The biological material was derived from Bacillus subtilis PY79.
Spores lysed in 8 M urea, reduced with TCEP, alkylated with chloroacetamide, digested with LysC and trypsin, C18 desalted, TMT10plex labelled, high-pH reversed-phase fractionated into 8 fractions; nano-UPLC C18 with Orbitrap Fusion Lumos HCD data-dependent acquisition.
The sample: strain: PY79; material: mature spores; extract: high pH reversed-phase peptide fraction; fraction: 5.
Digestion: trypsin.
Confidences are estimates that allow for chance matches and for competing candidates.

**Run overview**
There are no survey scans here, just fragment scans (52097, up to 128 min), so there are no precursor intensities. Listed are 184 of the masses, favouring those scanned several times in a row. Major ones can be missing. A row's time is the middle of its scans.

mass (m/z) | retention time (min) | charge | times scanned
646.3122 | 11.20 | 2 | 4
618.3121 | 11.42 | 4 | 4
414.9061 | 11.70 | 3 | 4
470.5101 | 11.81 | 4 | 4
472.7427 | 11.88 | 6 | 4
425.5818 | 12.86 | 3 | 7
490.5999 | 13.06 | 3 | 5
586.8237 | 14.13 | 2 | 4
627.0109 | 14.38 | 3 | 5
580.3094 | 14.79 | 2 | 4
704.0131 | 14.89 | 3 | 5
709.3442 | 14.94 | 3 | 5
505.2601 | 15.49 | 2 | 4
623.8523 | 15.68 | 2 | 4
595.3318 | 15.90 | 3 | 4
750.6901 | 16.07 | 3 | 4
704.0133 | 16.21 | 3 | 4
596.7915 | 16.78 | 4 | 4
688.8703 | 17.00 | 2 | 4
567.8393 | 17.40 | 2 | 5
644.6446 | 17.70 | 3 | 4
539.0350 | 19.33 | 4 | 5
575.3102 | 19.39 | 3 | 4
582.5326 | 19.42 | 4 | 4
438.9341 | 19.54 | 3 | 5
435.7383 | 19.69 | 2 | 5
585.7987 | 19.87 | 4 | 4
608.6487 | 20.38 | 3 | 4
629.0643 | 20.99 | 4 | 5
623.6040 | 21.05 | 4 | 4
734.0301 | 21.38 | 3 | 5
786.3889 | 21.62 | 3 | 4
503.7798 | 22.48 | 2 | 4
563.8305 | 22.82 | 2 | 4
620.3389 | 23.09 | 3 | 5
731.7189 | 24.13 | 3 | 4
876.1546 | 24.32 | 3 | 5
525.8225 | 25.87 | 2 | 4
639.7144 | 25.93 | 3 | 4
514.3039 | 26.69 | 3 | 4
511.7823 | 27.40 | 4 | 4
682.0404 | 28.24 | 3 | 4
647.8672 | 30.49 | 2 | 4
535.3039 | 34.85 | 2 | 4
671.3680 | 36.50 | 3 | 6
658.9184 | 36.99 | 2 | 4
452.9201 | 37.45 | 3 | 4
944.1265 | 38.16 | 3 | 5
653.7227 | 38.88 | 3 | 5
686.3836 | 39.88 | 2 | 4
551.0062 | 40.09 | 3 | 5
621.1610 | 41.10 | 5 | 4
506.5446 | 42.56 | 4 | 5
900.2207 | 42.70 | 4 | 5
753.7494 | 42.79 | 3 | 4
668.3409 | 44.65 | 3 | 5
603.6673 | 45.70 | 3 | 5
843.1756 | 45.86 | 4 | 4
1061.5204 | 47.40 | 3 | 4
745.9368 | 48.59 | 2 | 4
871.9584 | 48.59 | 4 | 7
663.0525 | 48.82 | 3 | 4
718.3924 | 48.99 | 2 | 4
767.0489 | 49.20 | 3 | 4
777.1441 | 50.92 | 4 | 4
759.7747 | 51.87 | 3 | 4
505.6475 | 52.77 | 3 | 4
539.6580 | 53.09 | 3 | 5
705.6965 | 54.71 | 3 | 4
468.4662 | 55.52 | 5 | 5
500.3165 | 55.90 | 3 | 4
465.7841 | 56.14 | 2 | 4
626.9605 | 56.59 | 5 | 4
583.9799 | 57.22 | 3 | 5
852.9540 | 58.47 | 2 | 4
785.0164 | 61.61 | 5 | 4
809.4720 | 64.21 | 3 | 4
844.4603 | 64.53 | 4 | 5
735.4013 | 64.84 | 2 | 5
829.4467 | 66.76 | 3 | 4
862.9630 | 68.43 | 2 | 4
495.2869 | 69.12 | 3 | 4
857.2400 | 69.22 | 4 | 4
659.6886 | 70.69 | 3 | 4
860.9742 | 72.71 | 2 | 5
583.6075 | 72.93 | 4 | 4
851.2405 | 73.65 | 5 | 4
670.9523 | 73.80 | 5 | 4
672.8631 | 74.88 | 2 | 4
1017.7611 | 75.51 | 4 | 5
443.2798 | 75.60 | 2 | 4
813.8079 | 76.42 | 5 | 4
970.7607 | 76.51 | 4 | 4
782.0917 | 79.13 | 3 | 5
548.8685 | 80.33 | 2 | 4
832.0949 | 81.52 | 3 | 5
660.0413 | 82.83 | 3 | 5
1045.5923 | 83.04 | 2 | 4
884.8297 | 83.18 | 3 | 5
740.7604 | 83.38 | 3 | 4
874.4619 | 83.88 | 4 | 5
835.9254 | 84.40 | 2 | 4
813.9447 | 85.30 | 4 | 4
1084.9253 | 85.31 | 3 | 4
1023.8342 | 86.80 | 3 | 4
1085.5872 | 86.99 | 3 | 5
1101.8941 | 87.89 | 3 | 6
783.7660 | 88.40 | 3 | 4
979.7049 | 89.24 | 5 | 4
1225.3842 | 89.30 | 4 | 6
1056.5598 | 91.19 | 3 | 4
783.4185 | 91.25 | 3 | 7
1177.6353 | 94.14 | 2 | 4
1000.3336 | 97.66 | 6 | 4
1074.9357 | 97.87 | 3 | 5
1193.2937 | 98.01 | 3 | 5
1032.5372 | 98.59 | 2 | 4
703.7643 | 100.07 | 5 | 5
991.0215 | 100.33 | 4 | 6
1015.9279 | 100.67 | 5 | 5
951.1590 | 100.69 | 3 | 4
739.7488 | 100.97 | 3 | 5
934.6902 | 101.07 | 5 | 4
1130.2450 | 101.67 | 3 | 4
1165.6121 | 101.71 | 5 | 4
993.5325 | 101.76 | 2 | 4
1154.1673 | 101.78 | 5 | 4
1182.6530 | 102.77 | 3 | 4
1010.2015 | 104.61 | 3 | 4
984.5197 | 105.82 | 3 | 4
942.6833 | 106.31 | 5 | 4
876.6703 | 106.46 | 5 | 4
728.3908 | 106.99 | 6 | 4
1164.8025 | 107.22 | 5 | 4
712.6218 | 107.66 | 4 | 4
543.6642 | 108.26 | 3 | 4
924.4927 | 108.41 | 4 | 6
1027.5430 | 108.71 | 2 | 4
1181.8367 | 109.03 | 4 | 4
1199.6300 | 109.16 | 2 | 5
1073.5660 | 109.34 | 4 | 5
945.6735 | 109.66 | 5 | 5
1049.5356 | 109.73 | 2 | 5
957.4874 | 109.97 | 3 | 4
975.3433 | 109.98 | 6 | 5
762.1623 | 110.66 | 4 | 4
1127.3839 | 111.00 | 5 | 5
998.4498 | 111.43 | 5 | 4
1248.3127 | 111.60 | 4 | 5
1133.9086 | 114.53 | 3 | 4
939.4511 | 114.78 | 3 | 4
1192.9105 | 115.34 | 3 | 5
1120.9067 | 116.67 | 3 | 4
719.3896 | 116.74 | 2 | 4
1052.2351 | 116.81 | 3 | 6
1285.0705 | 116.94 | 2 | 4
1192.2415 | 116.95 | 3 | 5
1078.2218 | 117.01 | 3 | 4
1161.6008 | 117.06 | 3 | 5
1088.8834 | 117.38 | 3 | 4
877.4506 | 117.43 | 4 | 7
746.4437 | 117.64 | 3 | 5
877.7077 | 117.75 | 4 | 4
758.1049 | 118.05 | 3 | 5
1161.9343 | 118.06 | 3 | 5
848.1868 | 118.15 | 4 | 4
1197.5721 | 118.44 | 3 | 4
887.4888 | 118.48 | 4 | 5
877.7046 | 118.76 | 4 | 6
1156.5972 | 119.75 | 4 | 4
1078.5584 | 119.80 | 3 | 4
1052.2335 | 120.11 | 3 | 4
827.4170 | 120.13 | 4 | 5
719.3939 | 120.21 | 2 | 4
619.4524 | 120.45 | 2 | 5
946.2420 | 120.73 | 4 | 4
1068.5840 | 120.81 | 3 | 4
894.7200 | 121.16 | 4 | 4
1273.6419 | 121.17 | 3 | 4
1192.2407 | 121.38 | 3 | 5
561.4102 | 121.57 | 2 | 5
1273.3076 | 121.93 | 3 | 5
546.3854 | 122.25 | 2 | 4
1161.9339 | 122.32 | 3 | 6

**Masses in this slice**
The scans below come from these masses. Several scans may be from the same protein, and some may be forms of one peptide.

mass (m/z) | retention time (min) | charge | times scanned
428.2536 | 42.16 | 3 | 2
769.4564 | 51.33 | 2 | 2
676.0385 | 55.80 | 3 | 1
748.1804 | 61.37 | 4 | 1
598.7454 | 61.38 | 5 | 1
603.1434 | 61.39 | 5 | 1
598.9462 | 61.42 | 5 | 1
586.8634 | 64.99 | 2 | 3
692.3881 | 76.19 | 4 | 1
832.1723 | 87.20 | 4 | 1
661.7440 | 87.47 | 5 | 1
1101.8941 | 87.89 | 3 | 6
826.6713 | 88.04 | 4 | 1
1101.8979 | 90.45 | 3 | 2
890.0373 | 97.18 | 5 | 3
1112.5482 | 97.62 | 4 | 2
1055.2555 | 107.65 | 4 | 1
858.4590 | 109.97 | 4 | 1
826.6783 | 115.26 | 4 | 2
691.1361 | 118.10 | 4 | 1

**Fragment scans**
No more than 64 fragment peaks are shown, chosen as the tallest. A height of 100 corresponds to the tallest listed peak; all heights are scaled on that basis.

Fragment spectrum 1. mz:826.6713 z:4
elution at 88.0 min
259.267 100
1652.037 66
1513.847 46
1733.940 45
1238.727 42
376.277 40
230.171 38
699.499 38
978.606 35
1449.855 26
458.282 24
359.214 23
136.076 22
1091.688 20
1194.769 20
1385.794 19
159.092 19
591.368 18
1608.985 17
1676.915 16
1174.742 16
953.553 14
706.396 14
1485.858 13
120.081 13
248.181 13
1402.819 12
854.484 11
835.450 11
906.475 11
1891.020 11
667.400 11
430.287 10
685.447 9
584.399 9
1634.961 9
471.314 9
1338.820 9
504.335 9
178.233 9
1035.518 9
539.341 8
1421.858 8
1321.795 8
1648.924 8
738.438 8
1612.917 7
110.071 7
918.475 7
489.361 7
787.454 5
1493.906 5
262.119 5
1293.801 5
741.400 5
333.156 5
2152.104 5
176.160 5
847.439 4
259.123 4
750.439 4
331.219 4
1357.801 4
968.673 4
ID: (+229.16)-K(+229.16)LYDLM(+15.99)FQYGWYSVEAEDSQK(+229.16), fairly confident
Fragment annotation:
120.081 imm. F
136.076 imm. Y
159.092 imm. W
230.171 tag ion
376.277 y1
504.335 y2
591.368 y3
706.396 y4
906.475 y6
978.606 b4
1035.518 y7
1091.688 b5
1238.727 b6
1321.795 b7-CH4SO
1357.801 a7
1385.794 b7
1449.855 b8-CH4SO
1485.858 a8
1513.847 b8
1612.917 b9-CH4SO
1648.924 a9
1676.915 b9
1733.940 b10
2152.104 b13-H2O
Probably mixed in: (+229.16)-AVAITYTGDGGASQGDFYEGINFAGAYK(+229.16)/4 at m/z 826.17, with b3 471.314, y2 539.341, b4 584.399, y4 667.400, b5 685.447, y5 738.438

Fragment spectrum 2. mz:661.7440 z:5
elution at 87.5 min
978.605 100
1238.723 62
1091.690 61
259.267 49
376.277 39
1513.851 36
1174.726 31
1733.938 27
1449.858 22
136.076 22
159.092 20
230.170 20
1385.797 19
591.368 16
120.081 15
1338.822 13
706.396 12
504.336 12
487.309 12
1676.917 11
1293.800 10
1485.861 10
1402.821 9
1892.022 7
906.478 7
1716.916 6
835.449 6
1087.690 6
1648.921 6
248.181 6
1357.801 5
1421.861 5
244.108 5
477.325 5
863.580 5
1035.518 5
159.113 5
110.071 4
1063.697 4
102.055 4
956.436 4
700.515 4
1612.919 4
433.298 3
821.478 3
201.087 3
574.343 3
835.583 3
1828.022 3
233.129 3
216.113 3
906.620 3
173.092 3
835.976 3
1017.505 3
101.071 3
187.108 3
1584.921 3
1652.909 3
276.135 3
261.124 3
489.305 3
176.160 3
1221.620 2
ID: (+229.16)-K(+229.16)LYDLM(+15.99)FQYGWYSVEAEDSQK(+229.16) isolated at M+1, confident
Fragment annotation:
101.071 imm. Q
102.055 imm. E
120.081 imm. F
136.076 imm. Y
159.092 imm. W
159.113 internal-SV-CO
173.092 internal-EA-CO
187.108 internal-SV
201.087 internal-EA
216.113 internal-GW-CO
230.170 tag ion
244.108 internal-GW
276.135 internal-FQ
376.277 y1
487.309 y2-NH3
504.336 y2
574.343 y3-NH3
591.368 y3
700.515 b2
706.396 y4
835.583 a3
863.580 b3
906.478 y6
978.605 b4
1017.505 y7-H2O
1035.518 y7
1063.697 a5
1091.690 b5
1174.726 b6-CH4SO
1221.620 y9
1238.723 b6
1357.801 a7
1385.797 b7
1449.858 b8-CH4SO
1485.861 a8
1513.851 b8
1612.919 b9-CH4SO
1648.921 a9
1676.917 b9
1716.916 b10-NH3
1733.938 b10

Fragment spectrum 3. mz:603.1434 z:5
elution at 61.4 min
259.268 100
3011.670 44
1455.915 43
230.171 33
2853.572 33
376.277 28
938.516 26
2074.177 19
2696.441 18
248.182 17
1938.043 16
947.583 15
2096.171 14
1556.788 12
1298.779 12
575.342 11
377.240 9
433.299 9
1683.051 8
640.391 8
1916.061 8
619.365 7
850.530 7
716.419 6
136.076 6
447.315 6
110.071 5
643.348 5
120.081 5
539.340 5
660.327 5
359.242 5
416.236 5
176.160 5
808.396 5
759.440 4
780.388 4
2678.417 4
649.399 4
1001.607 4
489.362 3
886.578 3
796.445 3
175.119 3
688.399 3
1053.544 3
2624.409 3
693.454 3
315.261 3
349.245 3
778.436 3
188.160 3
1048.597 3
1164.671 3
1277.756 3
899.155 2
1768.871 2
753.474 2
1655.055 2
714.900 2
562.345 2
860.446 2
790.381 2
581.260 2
ID: (+229.16)-GK(+229.16)LEK(+229.16)PDVQFEDISPGEGK(+229.16) plus a sodium ion in place of a proton (+21.982 Da), site not determined, fairly confident
Fragment annotation:
120.081 imm. F
230.171 tag ion
376.277 y1
433.299 y2
562.345 y3
619.365 y4
716.419 y5
886.578 b4
1048.597 b12²⁺
1053.544 y8
1455.915 b7
1556.788 y12
1655.055 a9
1683.051 b9
1768.871 y14
2096.171 b12

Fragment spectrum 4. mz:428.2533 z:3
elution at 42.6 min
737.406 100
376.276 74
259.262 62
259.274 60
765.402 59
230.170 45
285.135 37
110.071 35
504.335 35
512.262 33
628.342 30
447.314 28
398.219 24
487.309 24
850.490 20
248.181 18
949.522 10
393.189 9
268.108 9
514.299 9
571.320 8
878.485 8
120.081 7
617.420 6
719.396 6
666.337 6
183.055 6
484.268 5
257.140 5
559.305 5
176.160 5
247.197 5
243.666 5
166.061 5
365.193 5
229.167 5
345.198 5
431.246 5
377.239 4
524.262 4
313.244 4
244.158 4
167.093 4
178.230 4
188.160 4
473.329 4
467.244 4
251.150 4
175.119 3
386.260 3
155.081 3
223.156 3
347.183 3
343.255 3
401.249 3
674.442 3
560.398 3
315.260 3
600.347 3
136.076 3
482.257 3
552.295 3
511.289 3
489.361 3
ID: FHLNPGLQK(+229.16), confident
Fragment annotation:
110.071 imm. H
120.081 imm. F
230.170 tag ion
244.158 y2-NH3²⁺
257.140 a2
285.135 b2
365.193 internal-HLN
376.276 y1
398.219 b3
484.268 a4
487.309 y2-NH3
504.335 y2
512.262 b4
617.420 y3
666.337 b6
674.442 y4

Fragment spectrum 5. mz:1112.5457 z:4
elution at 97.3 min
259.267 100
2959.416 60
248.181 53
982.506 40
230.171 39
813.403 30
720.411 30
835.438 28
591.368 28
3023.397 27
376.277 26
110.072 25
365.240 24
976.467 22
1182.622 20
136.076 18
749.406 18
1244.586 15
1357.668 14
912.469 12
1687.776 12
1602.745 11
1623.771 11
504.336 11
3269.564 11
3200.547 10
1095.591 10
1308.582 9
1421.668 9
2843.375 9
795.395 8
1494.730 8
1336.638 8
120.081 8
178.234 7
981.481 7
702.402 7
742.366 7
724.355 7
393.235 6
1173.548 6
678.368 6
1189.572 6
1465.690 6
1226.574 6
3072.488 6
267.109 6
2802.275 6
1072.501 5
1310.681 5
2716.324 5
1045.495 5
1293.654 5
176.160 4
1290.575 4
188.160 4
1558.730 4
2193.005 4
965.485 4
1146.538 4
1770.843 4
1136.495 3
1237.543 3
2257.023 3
ID: (+229.16)-YM(+15.99)TTAYC(+57.02)TALHEFSHESLYQDIK(+229.16)SIFDESQK(+229.16) isolated at M+1, tentative / (+229.16)-YM(+15.99)TTAYC(+57.02)TALHEFSHESLYQ(+0.98)DIK(+229.16)SIFDESQK(+229.16), tentative
The 1 Da shift has two readings: isotope or deamidation.
Fragment annotation (first sequence):
110.072 imm. H
120.081 imm. F
136.076 imm. Y
230.171 tag ion
267.109 internal-HE
365.240 a1
376.277 y1
393.235 b1
504.336 y2
591.368 y3
678.368 b4-CH4SO
702.402 y4-H2O
720.411 y4
724.355 b4-H2O
742.366 b4
749.406 b5-CH4SO
795.395 b5-H2O
813.403 b5
835.438 y5
912.469 b6-CH4SO
965.485 y6-NH3
976.467 b6
982.506 y6
1072.501 b7-CH4SO
1095.591 y7
1136.495 b7
1173.548 b8-CH4SO
1182.622 y8
1237.543 b8
1244.586 b9-CH4SO
1290.575 b9-H2O
1308.582 b9
1357.668 b10-CH4SO
1421.668 b10
1494.730 b11-CH4SO
1558.730 b11
1623.771 b12-CH4SO
1687.776 b12
1770.843 b13-CH4SO

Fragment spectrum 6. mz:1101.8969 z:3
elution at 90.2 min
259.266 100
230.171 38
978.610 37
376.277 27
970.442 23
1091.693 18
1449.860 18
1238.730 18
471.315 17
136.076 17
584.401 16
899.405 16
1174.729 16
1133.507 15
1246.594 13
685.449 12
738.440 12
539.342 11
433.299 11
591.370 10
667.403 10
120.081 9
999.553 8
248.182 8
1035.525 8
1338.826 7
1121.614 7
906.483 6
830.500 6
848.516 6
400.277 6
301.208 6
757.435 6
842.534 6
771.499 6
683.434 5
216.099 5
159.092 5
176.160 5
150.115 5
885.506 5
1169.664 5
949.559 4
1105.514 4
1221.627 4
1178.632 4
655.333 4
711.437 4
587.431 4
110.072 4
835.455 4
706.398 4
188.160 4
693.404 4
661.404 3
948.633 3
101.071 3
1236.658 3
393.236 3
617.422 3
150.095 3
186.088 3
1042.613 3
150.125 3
Same neutral mass as scan 1, at another charge, but 2 min later. Recurring here: scan 1's b4, b5, b6, y1, y3, y4, y6 and y7.
ID: (+229.16)-K(+229.16)LYDLM(+15.99)FQYGWYSVEAEDSQK(+229.16), confident
Fragment annotation:
101.071 imm. Q
120.081 imm. F
136.076 imm. Y
159.092 imm. W
230.171 tag ion
376.277 y1
587.431 b1
591.370 y3
693.404 b7²⁺
706.398 y4
757.435 b8²⁺
906.483 y6
978.610 b4
1035.525 y7
1091.693 b5
1174.729 b6-CH4SO
1221.627 y9
1238.730 b6
1449.860 b8-CH4SO

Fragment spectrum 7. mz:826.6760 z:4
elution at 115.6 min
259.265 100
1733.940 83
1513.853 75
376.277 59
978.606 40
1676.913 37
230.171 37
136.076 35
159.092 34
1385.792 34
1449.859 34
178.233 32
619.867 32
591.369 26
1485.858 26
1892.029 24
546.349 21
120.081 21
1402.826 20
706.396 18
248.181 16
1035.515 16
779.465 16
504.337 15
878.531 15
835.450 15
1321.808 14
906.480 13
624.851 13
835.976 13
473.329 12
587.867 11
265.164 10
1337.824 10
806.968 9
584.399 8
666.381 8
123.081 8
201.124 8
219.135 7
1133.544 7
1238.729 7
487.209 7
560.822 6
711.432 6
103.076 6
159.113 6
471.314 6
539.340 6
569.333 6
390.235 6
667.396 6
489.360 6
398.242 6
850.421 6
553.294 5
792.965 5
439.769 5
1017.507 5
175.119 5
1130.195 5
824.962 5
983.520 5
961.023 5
The same neutral mass as scan 6, in a different charge state, but 25 min later. The peaks in common include scan 6's b4, b6, y1, y3, y4, y6 and y7.
ID: (+229.16)-K(+229.16)LYDLM(+15.99)FQYGWYSVEAEDSQK(+229.16), confident
Fragment annotation:
120.081 imm. F
136.076 imm. Y
159.092 imm. W
230.171 tag ion
376.277 y1
504.337 y2
546.349 b5²⁺
591.369 y3
619.867 b6²⁺
706.396 y4
906.480 y6
978.606 b4
1017.507 y7-H2O
1035.515 y7
1238.729 b6
1385.792 b7
1449.859 b8-CH4SO
1485.858 a8
1513.853 b8
1676.913 b9
1733.940 b10

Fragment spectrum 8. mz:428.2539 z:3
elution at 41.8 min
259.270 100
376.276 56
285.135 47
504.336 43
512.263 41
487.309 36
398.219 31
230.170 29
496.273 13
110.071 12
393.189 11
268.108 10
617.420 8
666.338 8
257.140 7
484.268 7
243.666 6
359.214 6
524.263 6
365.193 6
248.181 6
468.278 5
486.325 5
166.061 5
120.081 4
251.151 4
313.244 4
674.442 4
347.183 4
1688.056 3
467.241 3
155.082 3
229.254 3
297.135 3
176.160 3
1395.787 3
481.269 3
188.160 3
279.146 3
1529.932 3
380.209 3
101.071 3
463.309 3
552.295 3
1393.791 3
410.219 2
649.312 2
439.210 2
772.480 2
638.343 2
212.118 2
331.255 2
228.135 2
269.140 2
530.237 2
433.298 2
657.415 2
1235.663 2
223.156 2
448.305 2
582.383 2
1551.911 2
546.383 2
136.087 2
Same precursor as scan 4. The peaks in common include scan 4's b2, b3, b4, b6, y1, y2, y3 and y4.
ID: FHLNPGLQK(+229.16), confident
Fragment annotation:
101.071 imm. Q
110.071 imm. H
120.081 imm. F
155.082 internal-PG
223.156 internal-HL-CO
228.135 internal-LN
230.170 tag ion
251.151 internal-HL
257.140 a2
285.135 b2
365.193 internal-HLN
376.276 y1
380.209 b3-H2O
398.219 b3
484.268 a4
486.325 y2-H2O
487.309 y2-NH3
504.336 y2
512.263 b4
617.420 y3
638.343 a6
649.312 b6-NH3
657.415 y4-NH3
666.338 b6
674.442 y4

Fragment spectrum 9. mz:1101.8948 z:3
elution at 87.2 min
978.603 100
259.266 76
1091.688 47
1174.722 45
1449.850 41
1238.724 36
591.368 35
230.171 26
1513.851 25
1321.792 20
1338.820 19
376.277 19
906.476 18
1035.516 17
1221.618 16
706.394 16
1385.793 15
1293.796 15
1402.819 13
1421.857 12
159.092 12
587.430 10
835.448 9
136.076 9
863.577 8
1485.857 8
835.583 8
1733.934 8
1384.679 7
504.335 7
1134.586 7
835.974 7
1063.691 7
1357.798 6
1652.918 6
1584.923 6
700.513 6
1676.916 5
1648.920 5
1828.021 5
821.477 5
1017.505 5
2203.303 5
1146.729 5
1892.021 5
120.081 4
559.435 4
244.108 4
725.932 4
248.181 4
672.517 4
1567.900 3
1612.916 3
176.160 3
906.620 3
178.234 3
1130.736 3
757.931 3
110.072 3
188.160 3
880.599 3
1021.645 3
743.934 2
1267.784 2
The same precursor as scan 6, but 3 min earlier. Recurring here: scan 6's b5, b6, y1, y3, y4, y6, y7 and y9.
ID: (+229.16)-K(+229.16)LYDLM(+15.99)FQYGWYSVEAEDSQK(+229.16), confident
Fragment annotation:
120.081 imm. F
136.076 imm. Y
159.092 imm. W
230.171 tag ion
244.108 internal-GW
376.277 y1
504.335 y2
559.435 a1
587.430 b1
591.368 y3
672.517 a2
700.513 b2
706.394 y4
835.583 a3
863.577 b3
906.476 y6
978.603 b4
1017.505 y7-H2O
1035.516 y7
1063.691 a5
1091.688 b5
1134.586 y8
1174.722 b6-CH4SO
1221.618 y9
1238.724 b6
1321.792 b7-CH4SO
1357.798 a7
1384.679 y10
1385.793 b7
1449.850 b8-CH4SO
1485.857 a8
1513.851 b8
1612.916 b9-CH4SO
1648.920 a9
1676.916 b9
1733.934 b10

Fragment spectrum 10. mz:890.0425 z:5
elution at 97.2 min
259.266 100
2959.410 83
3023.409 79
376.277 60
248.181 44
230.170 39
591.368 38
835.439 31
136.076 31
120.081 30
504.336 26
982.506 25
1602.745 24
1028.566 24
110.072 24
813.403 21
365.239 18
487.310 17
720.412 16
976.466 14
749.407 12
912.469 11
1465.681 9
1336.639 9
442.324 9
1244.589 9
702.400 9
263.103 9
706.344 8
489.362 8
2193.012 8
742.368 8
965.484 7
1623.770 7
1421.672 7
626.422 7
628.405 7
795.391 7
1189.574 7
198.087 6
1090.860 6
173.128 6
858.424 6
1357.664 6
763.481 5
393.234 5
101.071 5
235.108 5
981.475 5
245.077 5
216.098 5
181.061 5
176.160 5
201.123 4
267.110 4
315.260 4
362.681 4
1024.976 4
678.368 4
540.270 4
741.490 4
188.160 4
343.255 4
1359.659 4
ID: (+229.16)-YM(+15.99)TTAYC(+57.02)TALHEFSHESLYQDIK(+229.16)SIFDESQK(+229.16), fairly confident
Fragment annotation:
101.071 imm. Q
110.072 imm. H
120.081 imm. F
136.076 imm. Y
173.128 internal-SL-CO
198.087 internal-SQ-H2O
201.123 internal-SL
216.098 internal-SQ
230.170 tag ion
235.108 internal-AY
245.077 internal-DE
263.103 internal-FD
267.110 internal-HE
365.239 a1
376.277 y1
393.234 b1
487.310 y2-NH3
504.336 y2
540.270 b2
591.368 y3
678.368 b4-CH4SO
702.400 y4-H2O
720.412 y4
742.368 b4
749.407 b5-CH4SO
795.391 b5-H2O
813.403 b5
835.439 y5
912.469 b6-CH4SO
965.484 y6-NH3
976.466 b6
982.506 y6
1244.589 b9-CH4SO
1357.664 b10-CH4SO
1421.672 b10
1623.770 b12-CH4SO

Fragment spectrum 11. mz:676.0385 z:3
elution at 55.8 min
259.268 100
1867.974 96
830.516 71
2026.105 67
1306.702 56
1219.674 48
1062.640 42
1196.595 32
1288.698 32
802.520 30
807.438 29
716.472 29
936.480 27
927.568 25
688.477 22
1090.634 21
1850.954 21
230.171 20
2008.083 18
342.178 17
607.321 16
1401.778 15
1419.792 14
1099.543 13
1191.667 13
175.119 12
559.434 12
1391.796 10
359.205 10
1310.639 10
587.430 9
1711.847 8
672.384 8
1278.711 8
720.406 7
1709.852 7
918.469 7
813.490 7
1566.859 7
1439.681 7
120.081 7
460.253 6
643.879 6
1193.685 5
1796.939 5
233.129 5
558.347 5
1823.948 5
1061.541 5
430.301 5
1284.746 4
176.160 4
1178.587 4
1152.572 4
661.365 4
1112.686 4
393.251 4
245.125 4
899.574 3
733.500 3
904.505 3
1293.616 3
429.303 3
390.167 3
ID: (+229.16)-K(+229.16)ENPYESIFTPSR, confident
Fragment annotation:
120.081 imm. F
175.119 y1
230.171 tag ion
245.125 y2-NH3
342.178 y3-NH3
359.205 y3
390.167 internal-PYE
460.253 y4
559.434 a1
587.430 b1
607.321 y5
688.477 a2
716.472 b2
720.406 y6
802.520 a3
807.438 y7
813.490 b3-NH3
830.516 b3
899.574 a4
918.469 y8-H2O
927.568 b4
936.480 y8
1062.640 a5
1090.634 b5
1099.543 y9
1178.587 y10-H2O
1196.595 y10
1219.674 b6
1278.711 a7
1288.698 b7-H2O
1293.616 y11-NH3
1306.702 b7
1310.639 y11
1391.796 a8
1401.778 b8-H2O
1419.792 b8
1439.681 y12
1566.859 b9
2026.105 p

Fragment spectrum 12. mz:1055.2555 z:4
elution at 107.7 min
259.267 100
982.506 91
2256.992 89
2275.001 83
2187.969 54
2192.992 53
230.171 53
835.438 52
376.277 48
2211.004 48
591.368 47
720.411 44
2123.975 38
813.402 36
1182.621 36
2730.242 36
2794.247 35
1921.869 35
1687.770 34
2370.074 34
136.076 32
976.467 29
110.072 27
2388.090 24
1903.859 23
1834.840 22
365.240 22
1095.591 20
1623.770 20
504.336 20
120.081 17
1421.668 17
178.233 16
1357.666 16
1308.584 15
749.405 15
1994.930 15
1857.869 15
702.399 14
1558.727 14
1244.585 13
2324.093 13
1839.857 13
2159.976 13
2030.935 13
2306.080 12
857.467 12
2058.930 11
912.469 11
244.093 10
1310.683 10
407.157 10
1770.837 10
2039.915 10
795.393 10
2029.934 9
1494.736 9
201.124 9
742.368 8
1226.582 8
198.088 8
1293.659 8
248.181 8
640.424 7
ID: (+229.16)-YM(+15.99)TTAYC(+57.02)TALHEFSHESLYQDIQSIFDESQK(+229.16) isolated at M+1, confident
Fragment annotation:
110.072 imm. H
120.081 imm. F
136.076 imm. Y
201.124 internal-SL
230.171 tag ion
244.093 internal-QD
365.240 a1
376.277 y1
407.157 internal-YQD
504.336 y2
591.368 y3
702.399 y4-H2O
720.411 y4
742.368 b4
749.405 b5-CH4SO
795.393 b5-H2O
813.402 b5
835.438 y5
912.469 b6-CH4SO
976.467 b6
982.506 y6
1095.591 y7
1182.621 y8
1226.582 y29³⁺
1244.585 b9-CH4SO
1293.659 y9-NH3
1308.584 b9
1310.683 y9
1357.666 b10-CH4SO
1421.668 b10
1494.736 b11-CH4SO
1558.727 b11
1623.770 b12-CH4SO
1687.770 b12
1770.837 b13-CH4SO
1834.840 b13
1857.869 b14-CH4SO
1903.859 b14-H2O
1921.869 b14
1994.930 b15-CH4SO
2030.935 a15
2058.930 b15
2123.975 b16-CH4SO
2159.976 a16
2187.969 b16
2211.004 b17-CH4SO
2256.992 b17-H2O
2275.001 b17
2324.093 b18-CH4SO
2370.074 b18-H2O
2388.090 b18
2730.242 b21-CH4SO
2794.247 b21

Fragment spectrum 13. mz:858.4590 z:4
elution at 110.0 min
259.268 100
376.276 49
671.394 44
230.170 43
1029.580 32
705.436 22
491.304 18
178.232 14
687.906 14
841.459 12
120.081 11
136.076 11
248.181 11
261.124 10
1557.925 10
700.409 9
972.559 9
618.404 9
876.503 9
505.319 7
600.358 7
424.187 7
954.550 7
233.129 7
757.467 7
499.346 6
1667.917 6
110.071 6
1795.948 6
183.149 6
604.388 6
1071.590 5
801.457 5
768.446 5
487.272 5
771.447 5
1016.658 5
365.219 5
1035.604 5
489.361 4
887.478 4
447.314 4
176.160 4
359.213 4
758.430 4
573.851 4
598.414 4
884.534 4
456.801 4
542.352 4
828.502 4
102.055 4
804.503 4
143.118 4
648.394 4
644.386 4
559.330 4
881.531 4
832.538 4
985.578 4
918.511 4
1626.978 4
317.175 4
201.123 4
ID: (+229.16)-QLAESTIGIESIPYYWSTQDLVTIDK(+229.16) isolated at M+2, tentative / (+229.16)-QLAESTIGIESIPYYWSTQ(+0.98)DLVTIDK(+229.16) isolated at M+1, tentative
The 1 Da shift has two readings: isotope or deamidation.
Fragment annotation (first sequence):
102.055 imm. E
136.076 imm. Y
230.170 tag ion
376.276 y1
424.187 internal-PYY
491.304 y2
542.352 b3
604.388 y3
671.394 b4
705.436 y4
758.430 b5
804.503 y5
841.459 b6-H2O
954.550 b7-H2O
972.559 b7
1029.580 b8

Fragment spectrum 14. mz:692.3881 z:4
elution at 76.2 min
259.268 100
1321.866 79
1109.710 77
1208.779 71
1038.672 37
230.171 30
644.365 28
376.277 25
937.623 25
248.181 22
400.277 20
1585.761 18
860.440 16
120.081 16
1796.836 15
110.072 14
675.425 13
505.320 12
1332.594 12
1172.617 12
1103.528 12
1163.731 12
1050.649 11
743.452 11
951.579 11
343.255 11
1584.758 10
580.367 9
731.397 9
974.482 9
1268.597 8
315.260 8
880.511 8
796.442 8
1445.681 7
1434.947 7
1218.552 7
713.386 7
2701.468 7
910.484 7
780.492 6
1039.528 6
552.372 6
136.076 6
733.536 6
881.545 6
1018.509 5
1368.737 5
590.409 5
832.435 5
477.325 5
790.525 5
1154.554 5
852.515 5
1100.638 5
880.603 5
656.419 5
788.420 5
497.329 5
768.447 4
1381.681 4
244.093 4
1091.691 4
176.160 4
ID: (+229.16)-IGPM(+15.99)SENEDNILVATGFK(+229.16)K(+229.16), confident
Fragment annotation:
120.081 imm. F
230.171 tag ion
244.093 internal-EN
315.260 a1
343.255 b1
376.277 y1
400.277 b2
497.329 b3
580.367 b4-CH4SO
644.365 b4
713.386 b5-H2O
731.397 b5
733.536 y2
796.442 b6-CH4SO
860.440 b6
880.603 y3
910.484 b7-CH4SO
937.623 y4
974.482 b7
1038.672 y5
1039.528 b8-CH4SO
1091.691 y6-H2O
1103.528 b8
1109.710 y6
1154.554 b9-CH4SO
1208.779 y7
1218.552 b9
1268.597 b10-CH4SO
1321.866 y8
1332.594 b10
1381.681 b11-CH4SO
1434.947 y9
1445.681 b11

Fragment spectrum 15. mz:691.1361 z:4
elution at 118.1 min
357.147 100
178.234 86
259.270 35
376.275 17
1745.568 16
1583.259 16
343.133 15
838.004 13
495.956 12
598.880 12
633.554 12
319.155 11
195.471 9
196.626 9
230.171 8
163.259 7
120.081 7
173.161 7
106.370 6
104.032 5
ID: unassigned

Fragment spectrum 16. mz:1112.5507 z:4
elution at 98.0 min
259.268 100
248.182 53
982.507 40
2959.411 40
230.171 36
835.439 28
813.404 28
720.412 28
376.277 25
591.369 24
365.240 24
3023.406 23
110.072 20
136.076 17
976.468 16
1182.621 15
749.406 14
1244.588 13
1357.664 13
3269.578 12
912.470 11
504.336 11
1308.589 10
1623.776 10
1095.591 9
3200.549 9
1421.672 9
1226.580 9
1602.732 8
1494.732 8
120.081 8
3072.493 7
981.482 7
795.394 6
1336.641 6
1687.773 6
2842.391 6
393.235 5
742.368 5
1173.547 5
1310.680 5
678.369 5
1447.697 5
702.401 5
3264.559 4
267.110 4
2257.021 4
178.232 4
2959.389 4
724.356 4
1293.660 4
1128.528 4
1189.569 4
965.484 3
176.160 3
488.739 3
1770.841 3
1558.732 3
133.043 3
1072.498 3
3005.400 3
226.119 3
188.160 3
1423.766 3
ID: (+229.16)-YM(+15.99)TTAYC(+57.02)TALHEFSHESLYQDIK(+229.16)SIFDESQK(+229.16) isolated at M+1, fairly confident / (+229.16)-YM(+15.99)TTAYC(+57.02)TALHEFSHESLYQ(+0.98)DIK(+229.16)SIFDESQK(+229.16), doubtful
The 1 Da shift has two readings: isotope or deamidation.
Fragment annotation (first sequence):
110.072 imm. H
120.081 imm. F
133.043 imm. C(cam)
136.076 imm. Y
230.171 tag ion
267.110 internal-HE
365.240 a1
376.277 y1
393.235 b1
504.336 y2
591.369 y3
678.369 b4-CH4SO
702.401 y4-H2O
720.412 y4
724.356 b4-H2O
742.368 b4
749.406 b5-CH4SO
795.394 b5-H2O
813.404 b5
835.439 y5
912.470 b6-CH4SO
965.484 y6-NH3
976.468 b6
982.507 y6
1072.498 b7-CH4SO
1095.591 y7
1173.547 b8-CH4SO
1182.621 y8
1244.588 b9-CH4SO
1308.589 b9
1357.664 b10-CH4SO
1421.672 b10
1494.732 b11-CH4SO
1558.732 b11
1623.776 b12-CH4SO
1687.773 b12
1770.841 b13-CH4SO

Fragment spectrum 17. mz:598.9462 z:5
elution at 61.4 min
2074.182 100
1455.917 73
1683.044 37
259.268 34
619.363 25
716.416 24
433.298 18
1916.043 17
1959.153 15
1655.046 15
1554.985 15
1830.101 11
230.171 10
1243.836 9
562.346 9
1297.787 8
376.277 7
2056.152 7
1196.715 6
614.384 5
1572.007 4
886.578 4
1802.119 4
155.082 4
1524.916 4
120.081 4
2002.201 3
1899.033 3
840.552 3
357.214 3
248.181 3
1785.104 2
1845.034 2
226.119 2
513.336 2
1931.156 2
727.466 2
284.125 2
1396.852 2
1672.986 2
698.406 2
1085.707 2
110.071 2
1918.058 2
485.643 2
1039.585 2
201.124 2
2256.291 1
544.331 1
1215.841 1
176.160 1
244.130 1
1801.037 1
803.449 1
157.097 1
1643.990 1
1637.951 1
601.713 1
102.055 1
ID: (+229.16)-GK(+229.16)LEK(+229.16)PDVQFEDISPGEGK(+229.16) isolated at M+1, confident
Fragment annotation:
102.055 imm. E
120.081 imm. F
155.082 internal-PG
201.124 internal-IS
230.171 tag ion
284.125 internal-PGE
376.277 y1
433.298 y2
544.331 y3-H2O
562.346 y3
619.363 y4
698.406 y5-H2O
716.416 y5
803.449 y6
886.578 b4
1215.841 a5
1243.836 b5
1455.917 b7
1554.985 b8
1655.046 a9
1683.044 b9
1802.119 a10
1830.101 b10
1931.156 a11
1959.153 b11
2074.182 b12
2256.291 b14-H2O

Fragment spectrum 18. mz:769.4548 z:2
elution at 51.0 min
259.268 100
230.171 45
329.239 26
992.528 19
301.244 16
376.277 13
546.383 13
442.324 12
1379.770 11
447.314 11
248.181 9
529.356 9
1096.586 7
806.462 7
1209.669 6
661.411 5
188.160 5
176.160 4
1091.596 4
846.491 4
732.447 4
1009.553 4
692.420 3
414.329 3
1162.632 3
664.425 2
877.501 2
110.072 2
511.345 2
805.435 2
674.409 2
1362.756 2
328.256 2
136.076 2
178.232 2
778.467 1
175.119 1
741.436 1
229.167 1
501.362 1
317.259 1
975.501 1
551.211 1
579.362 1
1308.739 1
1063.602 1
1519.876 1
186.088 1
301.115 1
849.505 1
ID: (+229.16)-VISYNADVAK(+229.16), confident
Fragment annotation:
136.076 imm. Y
186.088 internal-NA
230.171 tag ion
301.115 internal-NAD
301.244 a1
329.239 b1
376.277 y1
414.329 a2
442.324 b2
447.314 y2
501.362 a3
511.345 b3-H2O
529.356 b3
546.383 y3
661.411 y4
664.425 a4
674.409 b4-H2O
692.420 b4
732.447 y5
778.467 a5
806.462 b5
846.491 y6
849.505 a6
877.501 b6
975.501 b7-NH3
992.528 b7
1009.553 y7
1063.602 a8
1091.596 b8
1096.586 y8
1162.632 b9
1209.669 y9

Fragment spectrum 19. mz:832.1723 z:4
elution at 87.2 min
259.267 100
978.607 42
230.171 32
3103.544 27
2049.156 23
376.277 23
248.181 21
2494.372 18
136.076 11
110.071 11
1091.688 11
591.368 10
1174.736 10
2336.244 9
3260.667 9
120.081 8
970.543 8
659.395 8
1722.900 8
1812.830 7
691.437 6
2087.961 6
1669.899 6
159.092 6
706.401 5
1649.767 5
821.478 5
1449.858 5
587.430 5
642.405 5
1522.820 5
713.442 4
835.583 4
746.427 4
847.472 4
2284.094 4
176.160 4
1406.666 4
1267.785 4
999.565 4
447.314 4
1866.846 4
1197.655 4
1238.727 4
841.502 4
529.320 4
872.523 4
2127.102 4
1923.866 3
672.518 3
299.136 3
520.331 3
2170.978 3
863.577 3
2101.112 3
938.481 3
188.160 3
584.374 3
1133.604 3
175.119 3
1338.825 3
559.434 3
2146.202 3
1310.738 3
Compared with scan 7, the neutral mass is about 21.99 Da heavier. Recurring here: scan 7's b4, b6, y1, y3 and y4.
ID: (+229.16)-K(+229.16)LYDLM(+15.99)FQYGWYSVEAEDSQK(+229.16) + a sodium ion in place of a proton (+21.982 Da) (site open), fairly confident
Fragment annotation:
120.081 imm. F
136.076 imm. Y
159.092 imm. W
230.171 tag ion
376.277 y1
559.434 a1
587.430 b1
591.368 y3
672.518 a2
706.401 y4
835.583 a3
863.577 b3
978.607 b4
1091.688 b5
1238.727 b6
1406.666 y10
1449.858 b8-CH4SO
1649.767 y12
1812.830 y13
1923.866 y14-NH3
2087.961 y15
2284.094 y17-CH4SO

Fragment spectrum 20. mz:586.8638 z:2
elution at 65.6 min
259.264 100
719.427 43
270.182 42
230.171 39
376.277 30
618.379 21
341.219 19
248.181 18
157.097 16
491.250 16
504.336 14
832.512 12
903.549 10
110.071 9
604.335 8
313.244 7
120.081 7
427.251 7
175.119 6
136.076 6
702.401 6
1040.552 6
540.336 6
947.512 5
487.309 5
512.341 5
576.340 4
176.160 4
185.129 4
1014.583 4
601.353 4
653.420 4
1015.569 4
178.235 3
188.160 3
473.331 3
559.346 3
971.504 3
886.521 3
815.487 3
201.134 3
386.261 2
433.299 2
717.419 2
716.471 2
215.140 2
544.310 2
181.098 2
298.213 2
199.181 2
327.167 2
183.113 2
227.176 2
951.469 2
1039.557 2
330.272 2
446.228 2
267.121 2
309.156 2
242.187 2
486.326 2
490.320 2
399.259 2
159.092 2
ID: no reliable match

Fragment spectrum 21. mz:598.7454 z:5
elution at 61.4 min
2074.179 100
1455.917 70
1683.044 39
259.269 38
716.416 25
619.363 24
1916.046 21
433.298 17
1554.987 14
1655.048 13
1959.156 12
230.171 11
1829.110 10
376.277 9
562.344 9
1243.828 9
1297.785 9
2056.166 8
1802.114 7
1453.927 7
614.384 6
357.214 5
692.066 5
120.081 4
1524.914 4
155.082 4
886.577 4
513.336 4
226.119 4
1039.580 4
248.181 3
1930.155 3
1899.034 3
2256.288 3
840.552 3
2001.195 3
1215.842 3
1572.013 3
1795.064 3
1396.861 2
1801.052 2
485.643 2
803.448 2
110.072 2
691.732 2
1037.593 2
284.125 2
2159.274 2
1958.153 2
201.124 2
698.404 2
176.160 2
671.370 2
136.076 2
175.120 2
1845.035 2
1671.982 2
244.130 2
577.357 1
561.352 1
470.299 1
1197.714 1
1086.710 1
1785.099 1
Against scan 3, the neutral mass is about 21.99 Da lighter. Shared peaks include scan 3's b4, b7, b9, y1, y2, y3, y4 and y5. Moved by the same mass, divided by the ion's charge: scan 3's b12 to 2074.179, b12²⁺ to 1037.593.
ID: (+229.16)-GK(+229.16)LEK(+229.16)PDVQFEDISPGEGK(+229.16), confident
Fragment annotation:
120.081 imm. F
155.082 internal-PG
201.124 internal-IS
230.171 tag ion
284.125 internal-PGE
376.277 y1
433.298 y2
562.344 y3
619.363 y4
692.066 b12³⁺
698.404 y5-H2O
716.416 y5
803.448 y6
886.577 b4
1037.593 b12²⁺
1215.842 a5
1243.828 b5
1455.917 b7
1554.987 b8
1655.048 a9
1683.044 b9
1959.156 b11
2056.166 b12-H2O
2074.179 b12
2256.288 b14-H2O

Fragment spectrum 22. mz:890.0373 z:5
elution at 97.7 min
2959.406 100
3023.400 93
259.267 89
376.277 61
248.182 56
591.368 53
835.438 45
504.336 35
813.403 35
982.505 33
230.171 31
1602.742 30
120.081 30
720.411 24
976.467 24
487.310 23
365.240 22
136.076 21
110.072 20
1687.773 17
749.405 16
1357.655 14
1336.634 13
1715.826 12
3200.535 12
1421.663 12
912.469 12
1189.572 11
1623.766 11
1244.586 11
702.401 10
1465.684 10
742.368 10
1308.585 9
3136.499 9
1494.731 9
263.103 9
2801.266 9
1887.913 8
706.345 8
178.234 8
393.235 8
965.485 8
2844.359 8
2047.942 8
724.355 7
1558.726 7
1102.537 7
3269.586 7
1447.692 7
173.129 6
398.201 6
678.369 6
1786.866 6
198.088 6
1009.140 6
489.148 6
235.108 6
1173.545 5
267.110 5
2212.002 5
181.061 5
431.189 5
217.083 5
The same precursor as scan 10. Recurring here: scan 10's b6, b10, y1, y2, y3, y4, y5 and y6.
ID: (+229.16)-YM(+15.99)TTAYC(+57.02)TALHEFSHESLYQDIK(+229.16)SIFDESQK(+229.16), fairly confident
Fragment annotation:
110.072 imm. H
120.081 imm. F
136.076 imm. Y
217.083 internal-ES
230.171 tag ion
235.108 internal-AY
263.103 internal-FD
267.110 internal-HE
365.240 a1
376.277 y1
393.235 b1
487.310 y2-NH3
504.336 y2
591.368 y3
678.369 b4-CH4SO
702.401 y4-H2O
720.411 y4
724.355 b4-H2O
742.368 b4
749.405 b5-CH4SO
813.403 b5
835.438 y5
912.469 b6-CH4SO
965.485 y6-NH3
976.467 b6
982.505 y6
1173.545 b8-CH4SO
1244.586 b9-CH4SO
1308.585 b9
1357.655 b30³⁺
1421.663 b10
1494.731 b11-CH4SO
1558.726 b11
1623.766 b12-CH4SO
1687.773 b12

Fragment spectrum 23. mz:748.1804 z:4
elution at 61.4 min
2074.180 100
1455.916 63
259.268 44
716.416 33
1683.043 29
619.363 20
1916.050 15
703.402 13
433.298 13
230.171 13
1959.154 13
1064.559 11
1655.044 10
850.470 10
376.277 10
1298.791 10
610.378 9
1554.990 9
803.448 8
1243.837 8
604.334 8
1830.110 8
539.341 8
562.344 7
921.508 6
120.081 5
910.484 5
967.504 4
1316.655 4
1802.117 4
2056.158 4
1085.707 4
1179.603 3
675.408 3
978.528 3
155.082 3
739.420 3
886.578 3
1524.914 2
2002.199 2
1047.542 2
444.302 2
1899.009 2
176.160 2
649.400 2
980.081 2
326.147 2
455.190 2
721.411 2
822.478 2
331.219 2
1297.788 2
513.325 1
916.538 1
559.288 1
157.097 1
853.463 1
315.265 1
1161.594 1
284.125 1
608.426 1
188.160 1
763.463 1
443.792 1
Same neutral mass as scan 21, in a different charge state and at about the same time. Recurring here: scan 21's b11, b12, y1, y2, y3, y4, y5 and y6.
ID: (+229.16)-GK(+229.16)LEK(+229.16)PDVQFEDISPGEGK(+229.16), confident
Fragment annotation:
120.081 imm. F
155.082 internal-PG
230.171 tag ion
284.125 internal-PGE
376.277 y1
433.298 y2
443.792 b4²⁺
562.344 y3
619.363 y4
716.416 y5
803.448 y6
886.578 b4
916.538 y7
980.081 b11²⁺
1243.837 b5
1455.916 b7
1554.990 b8
1655.044 a9
1683.043 b9
1802.117 a10
1830.110 b10
1959.154 b11
2056.158 b12-H2O
2074.180 b12
Probably mixed in: (+229.16)-TIC(+57.02)VFAGSNPGGNEAYK(+229.16)/3 at m/z 748.39, with b2 444.302, y2 539.341, b3 604.334, y3 610.378, b4 703.402, y4 739.420, b5 850.470, y5 853.463, y6 910.484, b6 921.508, y7 967.504, b7 978.528, y8 1064.559, b9 1179.603

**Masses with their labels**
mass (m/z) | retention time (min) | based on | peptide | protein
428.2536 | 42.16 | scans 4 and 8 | FHLNPGLQK(+229.16) | yhfW
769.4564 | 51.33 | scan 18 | (+229.16)-VISYNADVAK(+229.16) | yhfW
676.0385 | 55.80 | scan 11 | (+229.16)-K(+229.16)ENPYESIFTPSR | yhfW
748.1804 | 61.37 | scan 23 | (+229.16)-GK(+229.16)LEK(+229.16)PDVQFEDISPGEGK(+229.16) | yhfW
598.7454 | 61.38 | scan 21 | (+229.16)-GK(+229.16)LEK(+229.16)PDVQFEDISPGEGK(+229.16) | yhfW
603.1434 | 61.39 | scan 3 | (+229.16)-GK(+229.16)LEK(+229.16)PDVQFEDISPGEGK(+229.16) and a sodium ion in place of a proton (+21.982 Da), position not fixed by the fragments | yhfW
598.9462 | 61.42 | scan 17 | (+229.16)-GK(+229.16)LEK(+229.16)PDVQFEDISPGEGK(+229.16) isolated at M+1 | yhfW
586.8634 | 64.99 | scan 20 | unknown | -
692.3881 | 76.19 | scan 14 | (+229.16)-IGPM(+15.99)SENEDNILVATGFK(+229.16)K(+229.16) | yhfW
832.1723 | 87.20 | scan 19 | (+229.16)-K(+229.16)LYDLM(+15.99)FQYGWYSVEAEDSQK(+229.16) plus a sodium ion in place of a proton (+21.982 Da), site not determined | yusN
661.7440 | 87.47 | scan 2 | (+229.16)-K(+229.16)LYDLM(+15.99)FQYGWYSVEAEDSQK(+229.16) isolated at M+1 | yusN
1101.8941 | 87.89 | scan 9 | (+229.16)-K(+229.16)LYDLM(+15.99)FQYGWYSVEAEDSQK(+229.16) | yusN
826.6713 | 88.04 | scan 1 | (+229.16)-K(+229.16)LYDLM(+15.99)FQYGWYSVEAEDSQK(+229.16) | yusN
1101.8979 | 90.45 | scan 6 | (+229.16)-K(+229.16)LYDLM(+15.99)FQYGWYSVEAEDSQK(+229.16) | yusN
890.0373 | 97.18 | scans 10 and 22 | (+229.16)-YM(+15.99)TTAYC(+57.02)TALHEFSHESLYQDIK(+229.16)SIFDESQK(+229.16) | a variant or close relative of yusN
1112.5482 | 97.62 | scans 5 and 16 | (+229.16)-YM(+15.99)TTAYC(+57.02)TALHEFSHESLYQDIK(+229.16)SIFDESQK(+229.16) isolated at M+1 | a variant or close relative of yusN
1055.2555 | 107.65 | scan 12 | (+229.16)-YM(+15.99)TTAYC(+57.02)TALHEFSHESLYQDIQSIFDESQK(+229.16) isolated at M+1 | yusN
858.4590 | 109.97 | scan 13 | (+229.16)-QLAESTIGIESIPYYWSTQDLVTIDK(+229.16) isolated at M+2 (uncertain) | yhfW
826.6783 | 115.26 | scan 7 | (+229.16)-K(+229.16)LYDLM(+15.99)FQYGWYSVEAEDSQK(+229.16) | yusN
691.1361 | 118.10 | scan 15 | unknown | -

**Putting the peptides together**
- Scans 1, 2, 5, 6, 7, 9, 10, 12, 16, 19 and 22: 3 peptides of Uncharacterized protein YusN (yusN, O32180) or of its close relatives.
- Scans 3, 4, 8, 11, 13, 14, 17, 18, 21 and 23: 6 peptides of Putative Rieske 2Fe-2S iron-sulfur protein YhfW (yhfW, O07622). These scans cover residues 316-341, 345-363, 383-414 and 419-437 of its 509 residues.